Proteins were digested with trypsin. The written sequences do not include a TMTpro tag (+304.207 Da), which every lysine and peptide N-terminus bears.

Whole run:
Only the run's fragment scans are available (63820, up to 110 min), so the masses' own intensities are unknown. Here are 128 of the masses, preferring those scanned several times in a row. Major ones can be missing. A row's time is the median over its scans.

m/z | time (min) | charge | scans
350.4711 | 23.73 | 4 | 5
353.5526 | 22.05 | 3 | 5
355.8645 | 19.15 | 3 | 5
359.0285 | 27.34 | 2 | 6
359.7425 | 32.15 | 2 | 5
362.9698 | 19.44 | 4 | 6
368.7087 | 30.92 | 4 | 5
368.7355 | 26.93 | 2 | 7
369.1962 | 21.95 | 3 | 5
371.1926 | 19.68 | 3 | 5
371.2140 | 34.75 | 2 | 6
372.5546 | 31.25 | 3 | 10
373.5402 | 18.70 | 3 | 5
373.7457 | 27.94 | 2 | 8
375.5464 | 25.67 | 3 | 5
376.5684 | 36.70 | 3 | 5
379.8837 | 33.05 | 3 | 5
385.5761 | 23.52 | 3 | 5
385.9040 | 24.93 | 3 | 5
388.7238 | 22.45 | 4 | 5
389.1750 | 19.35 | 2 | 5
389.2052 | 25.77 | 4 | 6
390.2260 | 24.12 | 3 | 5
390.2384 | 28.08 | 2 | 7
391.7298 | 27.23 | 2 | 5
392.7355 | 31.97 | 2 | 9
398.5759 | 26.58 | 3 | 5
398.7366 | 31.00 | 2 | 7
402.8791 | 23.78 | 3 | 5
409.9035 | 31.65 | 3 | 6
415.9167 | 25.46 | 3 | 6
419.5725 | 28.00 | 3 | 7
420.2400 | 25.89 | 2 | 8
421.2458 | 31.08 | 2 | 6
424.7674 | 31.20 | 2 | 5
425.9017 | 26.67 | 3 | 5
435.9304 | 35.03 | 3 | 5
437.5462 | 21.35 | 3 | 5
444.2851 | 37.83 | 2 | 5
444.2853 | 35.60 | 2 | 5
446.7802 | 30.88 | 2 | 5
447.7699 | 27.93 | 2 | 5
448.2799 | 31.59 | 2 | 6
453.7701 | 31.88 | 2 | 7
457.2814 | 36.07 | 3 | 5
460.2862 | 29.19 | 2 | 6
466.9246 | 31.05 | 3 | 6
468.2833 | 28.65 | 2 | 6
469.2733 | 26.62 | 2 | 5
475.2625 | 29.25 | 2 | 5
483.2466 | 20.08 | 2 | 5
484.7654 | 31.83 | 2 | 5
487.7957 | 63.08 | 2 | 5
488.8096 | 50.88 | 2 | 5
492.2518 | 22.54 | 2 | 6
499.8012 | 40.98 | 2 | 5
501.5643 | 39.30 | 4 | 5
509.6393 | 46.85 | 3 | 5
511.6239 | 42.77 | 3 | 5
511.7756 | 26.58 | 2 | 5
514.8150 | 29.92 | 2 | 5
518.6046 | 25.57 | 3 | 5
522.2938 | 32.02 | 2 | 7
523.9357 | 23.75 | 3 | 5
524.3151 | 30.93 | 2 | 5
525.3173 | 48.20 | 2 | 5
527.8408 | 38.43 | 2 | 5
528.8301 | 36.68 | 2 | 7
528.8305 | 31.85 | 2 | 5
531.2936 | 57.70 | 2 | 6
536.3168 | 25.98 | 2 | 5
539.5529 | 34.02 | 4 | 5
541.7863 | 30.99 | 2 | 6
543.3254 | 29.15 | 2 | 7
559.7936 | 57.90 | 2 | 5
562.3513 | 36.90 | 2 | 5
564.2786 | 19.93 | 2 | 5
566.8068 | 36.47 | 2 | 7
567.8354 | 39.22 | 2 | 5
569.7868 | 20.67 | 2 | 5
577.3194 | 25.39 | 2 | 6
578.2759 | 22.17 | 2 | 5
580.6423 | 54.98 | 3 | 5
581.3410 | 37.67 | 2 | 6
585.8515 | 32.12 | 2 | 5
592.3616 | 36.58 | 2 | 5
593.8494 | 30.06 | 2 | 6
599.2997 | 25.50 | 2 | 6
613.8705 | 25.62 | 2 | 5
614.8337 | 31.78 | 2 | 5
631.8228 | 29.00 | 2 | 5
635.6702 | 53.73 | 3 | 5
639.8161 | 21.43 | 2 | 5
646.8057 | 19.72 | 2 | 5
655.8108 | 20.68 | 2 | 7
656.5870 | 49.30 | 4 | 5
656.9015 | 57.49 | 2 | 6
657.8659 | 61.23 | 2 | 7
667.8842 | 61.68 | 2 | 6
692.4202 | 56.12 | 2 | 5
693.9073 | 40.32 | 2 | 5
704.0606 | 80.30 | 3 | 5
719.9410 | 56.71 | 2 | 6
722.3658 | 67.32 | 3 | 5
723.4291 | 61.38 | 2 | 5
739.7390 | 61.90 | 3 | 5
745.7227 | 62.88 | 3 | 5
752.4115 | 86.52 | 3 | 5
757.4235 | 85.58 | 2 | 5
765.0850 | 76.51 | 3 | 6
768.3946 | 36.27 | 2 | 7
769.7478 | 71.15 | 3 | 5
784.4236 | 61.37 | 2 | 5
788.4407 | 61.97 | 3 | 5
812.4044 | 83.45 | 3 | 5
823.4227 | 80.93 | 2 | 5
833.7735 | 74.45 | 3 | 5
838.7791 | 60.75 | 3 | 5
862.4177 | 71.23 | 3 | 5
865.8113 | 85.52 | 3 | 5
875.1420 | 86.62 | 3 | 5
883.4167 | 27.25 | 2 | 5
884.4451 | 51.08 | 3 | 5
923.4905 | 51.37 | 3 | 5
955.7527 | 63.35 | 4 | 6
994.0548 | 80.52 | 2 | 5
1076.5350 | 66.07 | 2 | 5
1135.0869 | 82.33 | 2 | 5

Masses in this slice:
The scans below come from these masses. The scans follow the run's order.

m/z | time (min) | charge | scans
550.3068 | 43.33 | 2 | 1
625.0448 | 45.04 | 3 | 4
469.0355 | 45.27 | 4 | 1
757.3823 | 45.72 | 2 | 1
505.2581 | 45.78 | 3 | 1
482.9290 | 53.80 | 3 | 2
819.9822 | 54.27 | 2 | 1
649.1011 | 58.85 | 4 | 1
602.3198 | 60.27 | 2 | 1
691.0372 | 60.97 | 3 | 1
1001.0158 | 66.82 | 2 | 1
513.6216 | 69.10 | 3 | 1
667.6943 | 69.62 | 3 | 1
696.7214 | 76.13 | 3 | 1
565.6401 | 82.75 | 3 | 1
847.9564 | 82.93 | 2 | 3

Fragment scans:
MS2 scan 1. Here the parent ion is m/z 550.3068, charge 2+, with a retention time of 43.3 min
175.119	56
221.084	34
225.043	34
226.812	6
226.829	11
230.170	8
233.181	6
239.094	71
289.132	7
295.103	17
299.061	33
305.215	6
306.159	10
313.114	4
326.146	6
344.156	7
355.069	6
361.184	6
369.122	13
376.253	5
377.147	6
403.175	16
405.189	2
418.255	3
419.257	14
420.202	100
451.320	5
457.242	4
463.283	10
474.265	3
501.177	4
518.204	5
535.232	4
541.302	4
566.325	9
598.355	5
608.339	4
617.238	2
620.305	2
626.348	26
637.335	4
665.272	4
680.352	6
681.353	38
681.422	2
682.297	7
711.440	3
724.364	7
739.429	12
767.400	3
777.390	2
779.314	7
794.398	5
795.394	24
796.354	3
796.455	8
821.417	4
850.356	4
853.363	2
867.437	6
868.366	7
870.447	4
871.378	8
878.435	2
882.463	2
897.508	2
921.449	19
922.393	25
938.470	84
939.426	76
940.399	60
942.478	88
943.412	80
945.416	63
Fragment assignments:
y1+	175.119
whole tag	305.215
y3-NH3+	344.156
y3+	361.184
b1+	376.253
y4-NH3+	457.242
b2+	463.283
y4+	474.265
p-H2O++	541.302
a3+	598.355
b3-H2O+	608.339
y5-NH3+	620.305
b3+	626.348
y5+	637.335
a4+	711.440
y6+	724.364
b4+	739.429
b5+	796.455
Proposed peptides:
1. ASYLGER (prob. 90%)

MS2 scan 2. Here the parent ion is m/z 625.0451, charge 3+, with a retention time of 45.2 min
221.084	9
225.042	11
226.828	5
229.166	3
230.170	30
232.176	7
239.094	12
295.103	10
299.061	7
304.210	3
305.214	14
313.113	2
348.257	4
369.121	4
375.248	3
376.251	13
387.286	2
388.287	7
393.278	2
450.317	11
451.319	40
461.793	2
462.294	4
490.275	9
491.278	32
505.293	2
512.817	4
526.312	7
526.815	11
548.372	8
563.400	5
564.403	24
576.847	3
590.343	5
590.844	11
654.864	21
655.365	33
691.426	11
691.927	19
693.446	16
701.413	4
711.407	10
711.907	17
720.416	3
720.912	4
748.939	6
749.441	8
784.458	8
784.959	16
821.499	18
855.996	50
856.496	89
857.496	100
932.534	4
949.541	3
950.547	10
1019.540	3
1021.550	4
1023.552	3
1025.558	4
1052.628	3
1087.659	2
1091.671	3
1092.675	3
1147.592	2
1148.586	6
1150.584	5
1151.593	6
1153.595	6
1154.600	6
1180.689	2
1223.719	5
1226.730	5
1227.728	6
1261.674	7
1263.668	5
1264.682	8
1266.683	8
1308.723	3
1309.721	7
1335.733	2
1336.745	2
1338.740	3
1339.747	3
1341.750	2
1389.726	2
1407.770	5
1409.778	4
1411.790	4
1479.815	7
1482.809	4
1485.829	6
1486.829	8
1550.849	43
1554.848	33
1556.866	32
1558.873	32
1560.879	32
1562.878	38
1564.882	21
Fragment assignments:
whole tag	305.214
a1+	348.257
b1+	376.251
y1+	451.319
b3++	462.294
b2+	491.278
b4++	526.815
y2+	564.403
b5++	590.844
b6++	655.365
y6++	691.927
y3+	693.446
b7++	711.907
y7++	749.441
y4+	821.499
y5-H2O+	932.534
y5+	950.547
b4+	1052.628
b5+	1180.689
b6+	1309.721
Proposed peptides:
1. ADKEQEIK (prob. 99%)

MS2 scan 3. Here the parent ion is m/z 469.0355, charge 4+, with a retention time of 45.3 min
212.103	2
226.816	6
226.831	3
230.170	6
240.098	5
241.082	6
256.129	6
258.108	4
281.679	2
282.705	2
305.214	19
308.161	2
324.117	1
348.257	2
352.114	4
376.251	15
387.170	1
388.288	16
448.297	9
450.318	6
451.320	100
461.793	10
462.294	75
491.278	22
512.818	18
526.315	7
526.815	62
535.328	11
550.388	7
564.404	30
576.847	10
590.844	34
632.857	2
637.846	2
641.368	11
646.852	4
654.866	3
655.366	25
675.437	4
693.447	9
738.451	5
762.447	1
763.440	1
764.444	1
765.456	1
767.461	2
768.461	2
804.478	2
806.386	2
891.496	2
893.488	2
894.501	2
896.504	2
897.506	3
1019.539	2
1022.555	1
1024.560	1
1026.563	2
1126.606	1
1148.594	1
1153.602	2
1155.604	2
The same neutral mass as scan 2, in a different charge state and at about the same time. Recurring here: that scan's b2+, b3++, b4++, b5++, b6++, y1+, y2+ and y3+.
Fragment assignments:
int. EQ-H2O	240.098
int. EQ	258.108
y2++	282.705
whole tag	305.214
a1+	348.257
b1+	376.251
y1+	451.320
b3++	462.294
b2+	491.278
b4++	526.815
y2+	564.404
b5++	590.844
b6-NH3++	646.852
b6++	655.366
y3-H2O+	675.437
y3+	693.447
y4-NH3+	804.478
Proposed peptides:
1. ADKEQEIK (prob. 99%)

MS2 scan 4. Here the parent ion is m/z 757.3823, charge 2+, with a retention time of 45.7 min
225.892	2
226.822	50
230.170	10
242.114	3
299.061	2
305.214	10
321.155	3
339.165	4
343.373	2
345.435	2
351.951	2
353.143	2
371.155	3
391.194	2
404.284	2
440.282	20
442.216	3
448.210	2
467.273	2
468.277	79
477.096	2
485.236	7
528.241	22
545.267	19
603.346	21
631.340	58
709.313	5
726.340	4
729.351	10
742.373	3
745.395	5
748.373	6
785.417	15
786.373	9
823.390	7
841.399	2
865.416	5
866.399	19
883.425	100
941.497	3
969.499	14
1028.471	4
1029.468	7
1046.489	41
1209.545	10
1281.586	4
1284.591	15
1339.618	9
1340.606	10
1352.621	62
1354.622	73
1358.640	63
Fragment assignments:
int. GPS	242.114
whole tag	305.214
int. PGPS	339.165
int. PGSE	371.155
y3+	391.194
a1+	440.282
y9++	442.216
y4+	448.210
b1+	468.277
y5-NH3+	528.241
y5+	545.267
a2+	603.346
b2+	631.340
y7+	729.351
p-H2O++	748.373
b4+	785.417
y8+	786.373
y9-H2O+	865.416
y9-NH3+	866.399
y9+	883.425
a6+	941.497
b6+	969.499
y10-H2O+	1028.471
y10-NH3+	1029.468
y10+	1046.489
Proposed peptides:
1. YYPGPSPGSER (prob. 99%)

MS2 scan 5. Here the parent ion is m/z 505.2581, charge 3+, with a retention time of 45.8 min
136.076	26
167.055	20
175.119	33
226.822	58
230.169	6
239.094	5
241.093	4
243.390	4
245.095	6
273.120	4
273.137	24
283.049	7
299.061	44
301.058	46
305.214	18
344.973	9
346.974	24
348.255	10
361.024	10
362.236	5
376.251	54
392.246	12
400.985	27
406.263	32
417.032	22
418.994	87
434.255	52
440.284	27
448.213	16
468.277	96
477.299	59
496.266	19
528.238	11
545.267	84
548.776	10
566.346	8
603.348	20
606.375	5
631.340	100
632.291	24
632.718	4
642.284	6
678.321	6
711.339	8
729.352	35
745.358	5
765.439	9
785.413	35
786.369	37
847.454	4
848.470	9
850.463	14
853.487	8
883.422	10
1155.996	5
The same neutral mass as scan 4, in a different charge state and at about the same time. The peaks in common include that scan's b1+, b2+, b4+, y4+, y5+, y7+, y8+ and y9+.
Fragment assignments:
imm. Y	136.076
y1+	175.119
y5++	273.137
whole tag	305.214
a1+	440.284
y4+	448.213
b1+	468.277
y5-NH3+	528.238
y5+	545.267
a2+	603.348
b2+	631.340
y7-H2O+	711.339
y7+	729.352
b4+	785.413
y8+	786.369
y9+	883.422
Proposed peptides:
1. YYPGPSPGSER (prob. 99%)

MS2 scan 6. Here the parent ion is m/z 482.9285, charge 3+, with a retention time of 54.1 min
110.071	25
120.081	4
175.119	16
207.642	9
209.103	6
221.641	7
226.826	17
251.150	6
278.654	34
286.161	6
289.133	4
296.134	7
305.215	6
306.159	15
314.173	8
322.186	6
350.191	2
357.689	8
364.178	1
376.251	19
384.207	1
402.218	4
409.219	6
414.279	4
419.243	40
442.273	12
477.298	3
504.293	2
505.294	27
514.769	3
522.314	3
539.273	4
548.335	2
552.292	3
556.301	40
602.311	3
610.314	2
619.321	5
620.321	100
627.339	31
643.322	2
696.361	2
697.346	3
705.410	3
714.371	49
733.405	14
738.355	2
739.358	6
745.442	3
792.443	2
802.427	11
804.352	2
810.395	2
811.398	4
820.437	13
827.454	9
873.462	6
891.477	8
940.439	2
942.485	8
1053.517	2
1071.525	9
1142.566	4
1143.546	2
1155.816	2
Fragment assignments:
imm. H	110.071
y1+	175.119
int. AH	209.103
int. HL	251.150
y4++	278.654
y2-NH3+	289.133
int. SAH	296.134
whole tag	305.215
y2+	306.159
y5++	314.173
int. AHL	322.186
y6++	357.689
b1+	376.251
y3-NH3+	402.218
int. LSAH	409.219
y3+	419.243
a2+	477.298
b2+	505.294
b7++	514.769
y4-NH3+	539.273
y4+	556.301
b3-H2O+	602.311
y5-NH3+	610.314
b3+	620.321
y5+	627.339
y6-H2O+	696.361
y6-NH3+	697.346
a4+	705.410
y6+	714.371
b4+	733.405
a5+	792.443
b5-H2O+	802.427
b5+	820.437
y7+	827.454
b6-H2O+	873.462
b6+	891.477
y8+	942.485
y9-H2O+	1053.517
y9+	1071.525
Proposed peptides:
1. AEDLSAHLMR (prob. 99%)

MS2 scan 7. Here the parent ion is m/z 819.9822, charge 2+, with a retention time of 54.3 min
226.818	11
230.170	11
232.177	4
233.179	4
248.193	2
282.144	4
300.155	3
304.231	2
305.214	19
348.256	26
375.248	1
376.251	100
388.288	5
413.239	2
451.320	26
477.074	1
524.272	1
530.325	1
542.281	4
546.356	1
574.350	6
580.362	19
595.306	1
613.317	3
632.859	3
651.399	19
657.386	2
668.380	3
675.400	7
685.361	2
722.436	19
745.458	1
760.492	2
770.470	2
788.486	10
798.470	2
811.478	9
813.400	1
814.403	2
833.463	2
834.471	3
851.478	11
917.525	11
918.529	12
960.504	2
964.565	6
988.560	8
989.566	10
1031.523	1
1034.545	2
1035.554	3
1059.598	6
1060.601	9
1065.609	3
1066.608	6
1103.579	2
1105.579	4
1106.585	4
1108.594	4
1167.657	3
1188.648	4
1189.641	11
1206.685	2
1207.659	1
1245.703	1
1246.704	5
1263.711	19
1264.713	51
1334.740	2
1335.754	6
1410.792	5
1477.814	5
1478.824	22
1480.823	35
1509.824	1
Fragment assignments:
int. PTT-H2O	282.144
int. PTT	300.155
whole tag	305.214
a1+	348.256
b1+	376.251
int. PTTL	413.239
y1+	451.320
int. PTTLE	542.281
a3+	546.356
b3+	574.350
y2+	580.362
int. PTTLEA	613.317
y3+	651.399
b4-H2O+	657.386
b4+	675.400
y4+	722.436
a5+	760.492
b5-H2O+	770.470
b5+	788.486
y5-H2O+	833.463
y5+	851.478
b6+	917.525
b6+ M+1	918.529
y6+	964.565
b7+	988.560
b7+ M+1	989.566
b8+	1059.598
y7+	1065.609
b9+	1188.648
y9-H2O+	1245.703
y9+	1263.711
Proposed peptides:
1. APTTLEAAEK (prob. 99%)

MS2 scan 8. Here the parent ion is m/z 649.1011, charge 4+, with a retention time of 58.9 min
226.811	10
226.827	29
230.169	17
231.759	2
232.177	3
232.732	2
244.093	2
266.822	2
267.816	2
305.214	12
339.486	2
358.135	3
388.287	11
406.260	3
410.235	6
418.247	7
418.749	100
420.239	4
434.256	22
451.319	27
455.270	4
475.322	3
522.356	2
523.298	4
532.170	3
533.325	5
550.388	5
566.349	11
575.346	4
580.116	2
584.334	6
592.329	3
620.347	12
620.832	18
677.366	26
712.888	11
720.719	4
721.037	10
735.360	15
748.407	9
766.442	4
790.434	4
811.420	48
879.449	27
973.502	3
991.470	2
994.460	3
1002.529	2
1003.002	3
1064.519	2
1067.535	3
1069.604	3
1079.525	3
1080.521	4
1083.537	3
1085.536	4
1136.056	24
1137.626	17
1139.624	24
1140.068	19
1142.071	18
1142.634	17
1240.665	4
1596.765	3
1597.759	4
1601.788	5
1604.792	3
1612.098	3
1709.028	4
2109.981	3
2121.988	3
Fragment assignments:
whole tag	305.214
a1+	406.260
y4-NH3++	410.235
y4++	418.749
b1+	434.256
y1+	451.319
y2+	566.349
b4++	584.334
y8++	620.832
b6++	677.366
b7++	712.888
y13+++	720.719
b3+	735.360
b8++	748.407
b10++	879.449
y8+	1240.665
Proposed peptides:
1. EWDKADAAFDNRDK (prob. 99%)

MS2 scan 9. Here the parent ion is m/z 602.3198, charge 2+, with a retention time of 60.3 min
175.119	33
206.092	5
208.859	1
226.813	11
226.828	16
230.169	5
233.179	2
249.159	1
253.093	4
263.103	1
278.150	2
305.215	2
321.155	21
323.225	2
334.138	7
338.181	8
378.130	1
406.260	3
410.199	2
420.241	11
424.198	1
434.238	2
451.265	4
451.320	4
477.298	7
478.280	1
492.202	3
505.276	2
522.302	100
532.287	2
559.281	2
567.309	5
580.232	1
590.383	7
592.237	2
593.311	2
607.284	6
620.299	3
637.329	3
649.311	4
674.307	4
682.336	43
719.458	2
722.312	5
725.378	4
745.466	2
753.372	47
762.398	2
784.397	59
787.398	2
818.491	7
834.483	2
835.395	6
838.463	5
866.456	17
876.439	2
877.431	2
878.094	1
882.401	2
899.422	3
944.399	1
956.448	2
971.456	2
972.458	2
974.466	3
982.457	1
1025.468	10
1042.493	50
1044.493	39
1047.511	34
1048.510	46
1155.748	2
Fragment assignments:
y1+	175.119
int. FD	263.103
whole tag	305.215
y2-NH3+	321.155
int. FDA	334.138
y2+	338.181
b1+	420.241
y3-NH3+	434.238
y3+	451.265
y4-NH3+	505.276
y4+	522.302
b2+	567.309
p-H2O++	593.311
y5-NH3+	620.299
y5+	637.329
b3+	682.336
a4+	725.378
b4+	753.372
y6+	784.397
a5+	838.463
b5+	866.456
Proposed peptides:
1. DFDAIYR (prob. 99%)

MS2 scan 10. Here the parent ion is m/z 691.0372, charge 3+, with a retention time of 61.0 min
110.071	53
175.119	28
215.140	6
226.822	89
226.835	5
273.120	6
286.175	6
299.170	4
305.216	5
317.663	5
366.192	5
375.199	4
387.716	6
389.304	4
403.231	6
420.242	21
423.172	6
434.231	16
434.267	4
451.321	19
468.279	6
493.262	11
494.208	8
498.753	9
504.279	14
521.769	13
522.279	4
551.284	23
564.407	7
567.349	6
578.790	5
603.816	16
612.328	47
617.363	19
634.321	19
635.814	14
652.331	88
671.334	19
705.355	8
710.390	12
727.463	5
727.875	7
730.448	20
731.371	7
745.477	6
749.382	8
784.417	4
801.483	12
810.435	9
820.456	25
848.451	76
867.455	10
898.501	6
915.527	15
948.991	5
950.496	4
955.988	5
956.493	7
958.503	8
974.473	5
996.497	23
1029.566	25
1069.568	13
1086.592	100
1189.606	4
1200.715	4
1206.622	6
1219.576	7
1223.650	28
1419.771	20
Fragment assignments:
imm. H	110.071
y1+	175.119
int. LT	215.140
y2-NH3+	273.120
int. NAI	299.170
whole tag	305.216
y3+	403.231
b1+	420.242
int. HGNN	423.172
b6++	493.262
y4+	504.279
b7++	521.769
b2+	551.284
b8++	578.790
y11-NH3++	603.816
y11++	612.328
y5+	617.363
b3-H2O+	634.321
b9++	635.814
b3+	652.331
b10++	671.334
y13++	710.390
b11++	727.875
y6+	730.448
b4-H2O+	731.371
b4+	749.382
b12++	784.417
y7+	801.483
a5+	820.456
b5+	848.451
y8-NH3+	898.501
y8+	915.527
b15++	948.991
y9+	1029.566
y10-NH3+	1069.568
y10+	1086.592
y11-NH3+	1206.622
y11+	1223.650
y13+	1419.771
Proposed peptides:
1. DMTPVHGNNAILTIDR (prob. 99%)

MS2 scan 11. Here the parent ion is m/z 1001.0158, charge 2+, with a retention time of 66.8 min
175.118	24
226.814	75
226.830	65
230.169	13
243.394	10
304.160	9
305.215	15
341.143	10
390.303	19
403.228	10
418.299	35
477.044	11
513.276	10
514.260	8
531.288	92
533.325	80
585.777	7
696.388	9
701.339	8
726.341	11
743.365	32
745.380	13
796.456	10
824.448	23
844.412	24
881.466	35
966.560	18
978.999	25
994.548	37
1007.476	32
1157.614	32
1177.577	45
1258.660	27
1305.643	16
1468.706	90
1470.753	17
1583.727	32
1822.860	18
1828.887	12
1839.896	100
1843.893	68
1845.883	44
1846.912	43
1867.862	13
Fragment assignments:
y1+	175.118
y2+	304.160
whole tag	305.215
int. PDQ	341.143
a1+	390.303
y3+	403.228
b1+	418.299
y4-H2O+	513.276
y4-NH3+	514.260
y4+	531.288
b2+	533.325
b3+	696.388
y6-NH3+	726.341
y6+	743.365
a4+	796.456
b4+	824.448
y7+	844.412
b5+	881.466
a6+	966.560
b6+	994.548
y8+	1007.476
b7+	1157.614
y10+	1177.577
b8+	1258.660
y11+	1305.643
y12+	1468.706
b10+	1470.753
y13+	1583.727
Proposed peptides:
1. LDYQGIYTPDQVER (prob. 99%)

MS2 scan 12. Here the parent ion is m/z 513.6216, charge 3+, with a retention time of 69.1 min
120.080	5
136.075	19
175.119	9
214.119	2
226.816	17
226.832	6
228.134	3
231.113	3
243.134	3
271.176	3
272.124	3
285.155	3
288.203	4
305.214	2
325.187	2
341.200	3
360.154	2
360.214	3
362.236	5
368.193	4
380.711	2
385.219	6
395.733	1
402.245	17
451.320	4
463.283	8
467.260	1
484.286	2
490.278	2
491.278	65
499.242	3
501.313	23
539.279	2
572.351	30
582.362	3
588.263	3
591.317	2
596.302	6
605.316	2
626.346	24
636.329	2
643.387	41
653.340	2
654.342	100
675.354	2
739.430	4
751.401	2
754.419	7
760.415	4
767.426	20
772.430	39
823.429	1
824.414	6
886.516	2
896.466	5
Fragment assignments:
imm. Y	136.075
y1+	175.119
int. VN	214.119
int. NL	228.134
int. IE	243.134
y2-NH3+	271.176
int. EAA	272.124
int. AVN	285.155
y2+	288.203
whole tag	305.214
b1+	362.236
y3-NH3+	385.219
y3+	402.245
a2+	463.283
y4-NH3+	484.286
b2+	491.278
y4+	501.313
y5+	572.351
a3+	626.346
b3-H2O+	636.329
y6+	643.387
b3+	654.342
a4+	739.430
y7-H2O+	754.419
b4+	767.426
y7+	772.430
b5+	896.466
Proposed peptides:
1. GEYIEAAVNLR (prob. 99%)

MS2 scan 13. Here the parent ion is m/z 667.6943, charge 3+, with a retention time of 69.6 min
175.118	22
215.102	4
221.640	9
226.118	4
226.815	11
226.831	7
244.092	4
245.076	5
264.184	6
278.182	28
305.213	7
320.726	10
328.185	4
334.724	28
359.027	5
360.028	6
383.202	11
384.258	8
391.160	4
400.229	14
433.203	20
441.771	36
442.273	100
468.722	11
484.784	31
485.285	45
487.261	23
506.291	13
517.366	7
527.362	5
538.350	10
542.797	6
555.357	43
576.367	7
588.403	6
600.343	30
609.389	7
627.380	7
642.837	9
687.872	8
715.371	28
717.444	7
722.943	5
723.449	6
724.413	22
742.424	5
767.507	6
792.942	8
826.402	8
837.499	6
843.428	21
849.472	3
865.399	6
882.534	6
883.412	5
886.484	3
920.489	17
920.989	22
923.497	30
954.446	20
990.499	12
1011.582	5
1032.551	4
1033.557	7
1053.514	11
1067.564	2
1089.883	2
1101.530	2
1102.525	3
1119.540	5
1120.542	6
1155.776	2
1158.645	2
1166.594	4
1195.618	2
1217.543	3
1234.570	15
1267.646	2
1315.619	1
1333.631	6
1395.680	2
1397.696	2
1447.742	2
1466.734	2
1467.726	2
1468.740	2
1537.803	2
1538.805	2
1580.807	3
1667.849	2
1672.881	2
Fragment assignments:
y1+	175.118
int. VD	215.102
b1++	221.640
int. PQ	226.118
int. QD	244.092
int. DE	245.076
b2++	278.182
whole tag	305.213
int. LVD	328.185
b3++	334.724
y3-NH3+	383.202
b4++	384.258
int. FQD	391.160
y3+	400.229
b5++	441.771
b1+	442.273
y4+	487.261
b6++	506.291
a2+	527.362
b2+	555.357
y5+	600.343
y6+	715.371
b4+	767.507
y7-NH3+	826.402
y7+	843.428
b5+	882.534
y8+	990.499
b6+	1011.582
y9-H2O+	1101.530
y9-H2O+ M+1	1102.525
y9+	1119.540
y9+ M+1	1120.542
b7+	1158.645
y10-NH3+	1217.543
y10+	1234.570
y11-H2O+	1315.619
y11+	1333.631
Proposed peptides:
1. HILVDEFQDISPQR (prob. 99%)
Probable co-eluting peptide: VLAEAEDARNPLLER, 3+, precursor 667.37. Ions: b2+ 517.366, b3+ 588.403, y5+ 627.380, b4+ 717.444, b7+ 1032.551

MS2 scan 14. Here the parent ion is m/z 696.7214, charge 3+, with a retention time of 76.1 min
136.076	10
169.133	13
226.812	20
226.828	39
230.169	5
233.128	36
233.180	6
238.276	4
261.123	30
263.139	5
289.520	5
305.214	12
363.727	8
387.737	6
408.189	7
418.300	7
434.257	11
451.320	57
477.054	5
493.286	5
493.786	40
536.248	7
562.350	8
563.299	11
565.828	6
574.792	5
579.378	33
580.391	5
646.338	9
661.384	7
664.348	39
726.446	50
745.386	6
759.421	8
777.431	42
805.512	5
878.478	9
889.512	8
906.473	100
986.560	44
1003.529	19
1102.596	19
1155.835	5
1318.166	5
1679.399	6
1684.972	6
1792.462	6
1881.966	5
Fragment assignments:
imm. Y	136.076
int. PY-CO	233.128
int. PY	261.123
whole tag	305.214
y3++	363.727
int. PYF	408.189
b1+	434.257
y1+	451.320
y5++	493.786
int. PYFQ	536.248
y2-NH3+	562.350
b2+	563.299
y2+	579.378
b3-H2O+	646.338
b3+	664.348
y3+	726.446
b4-H2O+	759.421
b4+	777.431
a5+	878.478
y4+	889.512
b5+	906.473
y5+	986.560
b6+	1003.529
b7+	1102.596
Proposed peptides:
1. EETLEPVPYFQK (prob. 99%)

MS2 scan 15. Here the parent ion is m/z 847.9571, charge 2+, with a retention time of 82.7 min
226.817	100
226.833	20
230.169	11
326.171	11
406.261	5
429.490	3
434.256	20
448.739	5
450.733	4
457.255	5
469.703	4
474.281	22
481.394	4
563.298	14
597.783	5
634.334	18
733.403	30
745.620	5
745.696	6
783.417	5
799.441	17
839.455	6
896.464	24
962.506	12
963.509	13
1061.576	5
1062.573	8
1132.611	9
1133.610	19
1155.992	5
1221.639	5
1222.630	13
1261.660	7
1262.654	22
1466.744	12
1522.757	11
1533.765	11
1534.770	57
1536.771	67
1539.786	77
Fragment assignments:
int. PVE	326.171
a1+	406.261
b1+	434.256
y3-NH3+	457.255
y3+	474.281
b2+	563.298
b3+	634.334
b4+	733.403
y6+	799.441
b5+	896.464
y7+	962.506
y7+ M+1	963.509
y8+	1061.576
y9+	1132.611
b8+	1221.639
y10+	1261.660
Proposed peptides:
1. EEAVYPVEWLR (prob. 99%)

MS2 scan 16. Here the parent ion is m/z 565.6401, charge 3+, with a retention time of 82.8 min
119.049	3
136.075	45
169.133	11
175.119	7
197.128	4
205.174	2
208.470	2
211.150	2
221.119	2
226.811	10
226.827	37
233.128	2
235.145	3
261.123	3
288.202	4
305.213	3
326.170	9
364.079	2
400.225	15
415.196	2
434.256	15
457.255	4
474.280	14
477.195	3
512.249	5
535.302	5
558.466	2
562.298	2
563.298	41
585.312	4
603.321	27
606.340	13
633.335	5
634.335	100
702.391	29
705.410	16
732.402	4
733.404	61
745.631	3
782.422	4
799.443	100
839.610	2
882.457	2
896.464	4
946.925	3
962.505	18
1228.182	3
Same neutral mass as scan 15, at another charge and at about the same time. Shared peaks include scan 15's b1+, b2+, b3+, b4+, b5+, y3+, y6+ and y7+.
Fragment assignments:
imm. Y	136.075
int. PV-CO	169.133
y1+	175.119
int. PV	197.128
int. YP-CO	233.128
int. YP	261.123
y2+	288.202
whole tag	305.213
int. PVE	326.170
y6++	400.225
int. VEW	415.196
b1+	434.256
y3-NH3+	457.255
y3+	474.280
int. PVEW	512.249
a2+	535.302
b2+	563.298
y4-H2O+	585.312
y4+	603.321
a3+	606.340
b3+	634.335
y5+	702.391
a4+	705.410
b4+	733.404
y6-NH3+	782.422
y6+	799.443
b5+	896.464
y7+	962.505
Proposed peptides:
1. EEAVYPVEWLR (prob. 99%)

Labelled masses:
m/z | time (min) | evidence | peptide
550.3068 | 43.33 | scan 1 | ASYLGER
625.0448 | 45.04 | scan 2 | ADKEQEIK
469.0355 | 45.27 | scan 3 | ADKEQEIK
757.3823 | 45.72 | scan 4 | YYPGPSPGSER
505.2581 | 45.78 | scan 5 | YYPGPSPGSER
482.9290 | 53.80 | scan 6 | AEDLSAHLMR
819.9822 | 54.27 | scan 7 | APTTLEAAEK
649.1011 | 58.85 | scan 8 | EWDKADAAFDNRDK
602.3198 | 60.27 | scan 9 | DFDAIYR
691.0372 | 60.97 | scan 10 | DMTPVHGNNAILTIDR
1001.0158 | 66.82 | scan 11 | LDYQGIYTPDQVER
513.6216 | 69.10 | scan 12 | GEYIEAAVNLR
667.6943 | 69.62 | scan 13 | HILVDEFQDISPQR
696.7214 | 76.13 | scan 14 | EETLEPVPYFQK
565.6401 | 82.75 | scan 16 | EEAVYPVEWLR
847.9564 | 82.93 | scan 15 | EEAVYPVEWLR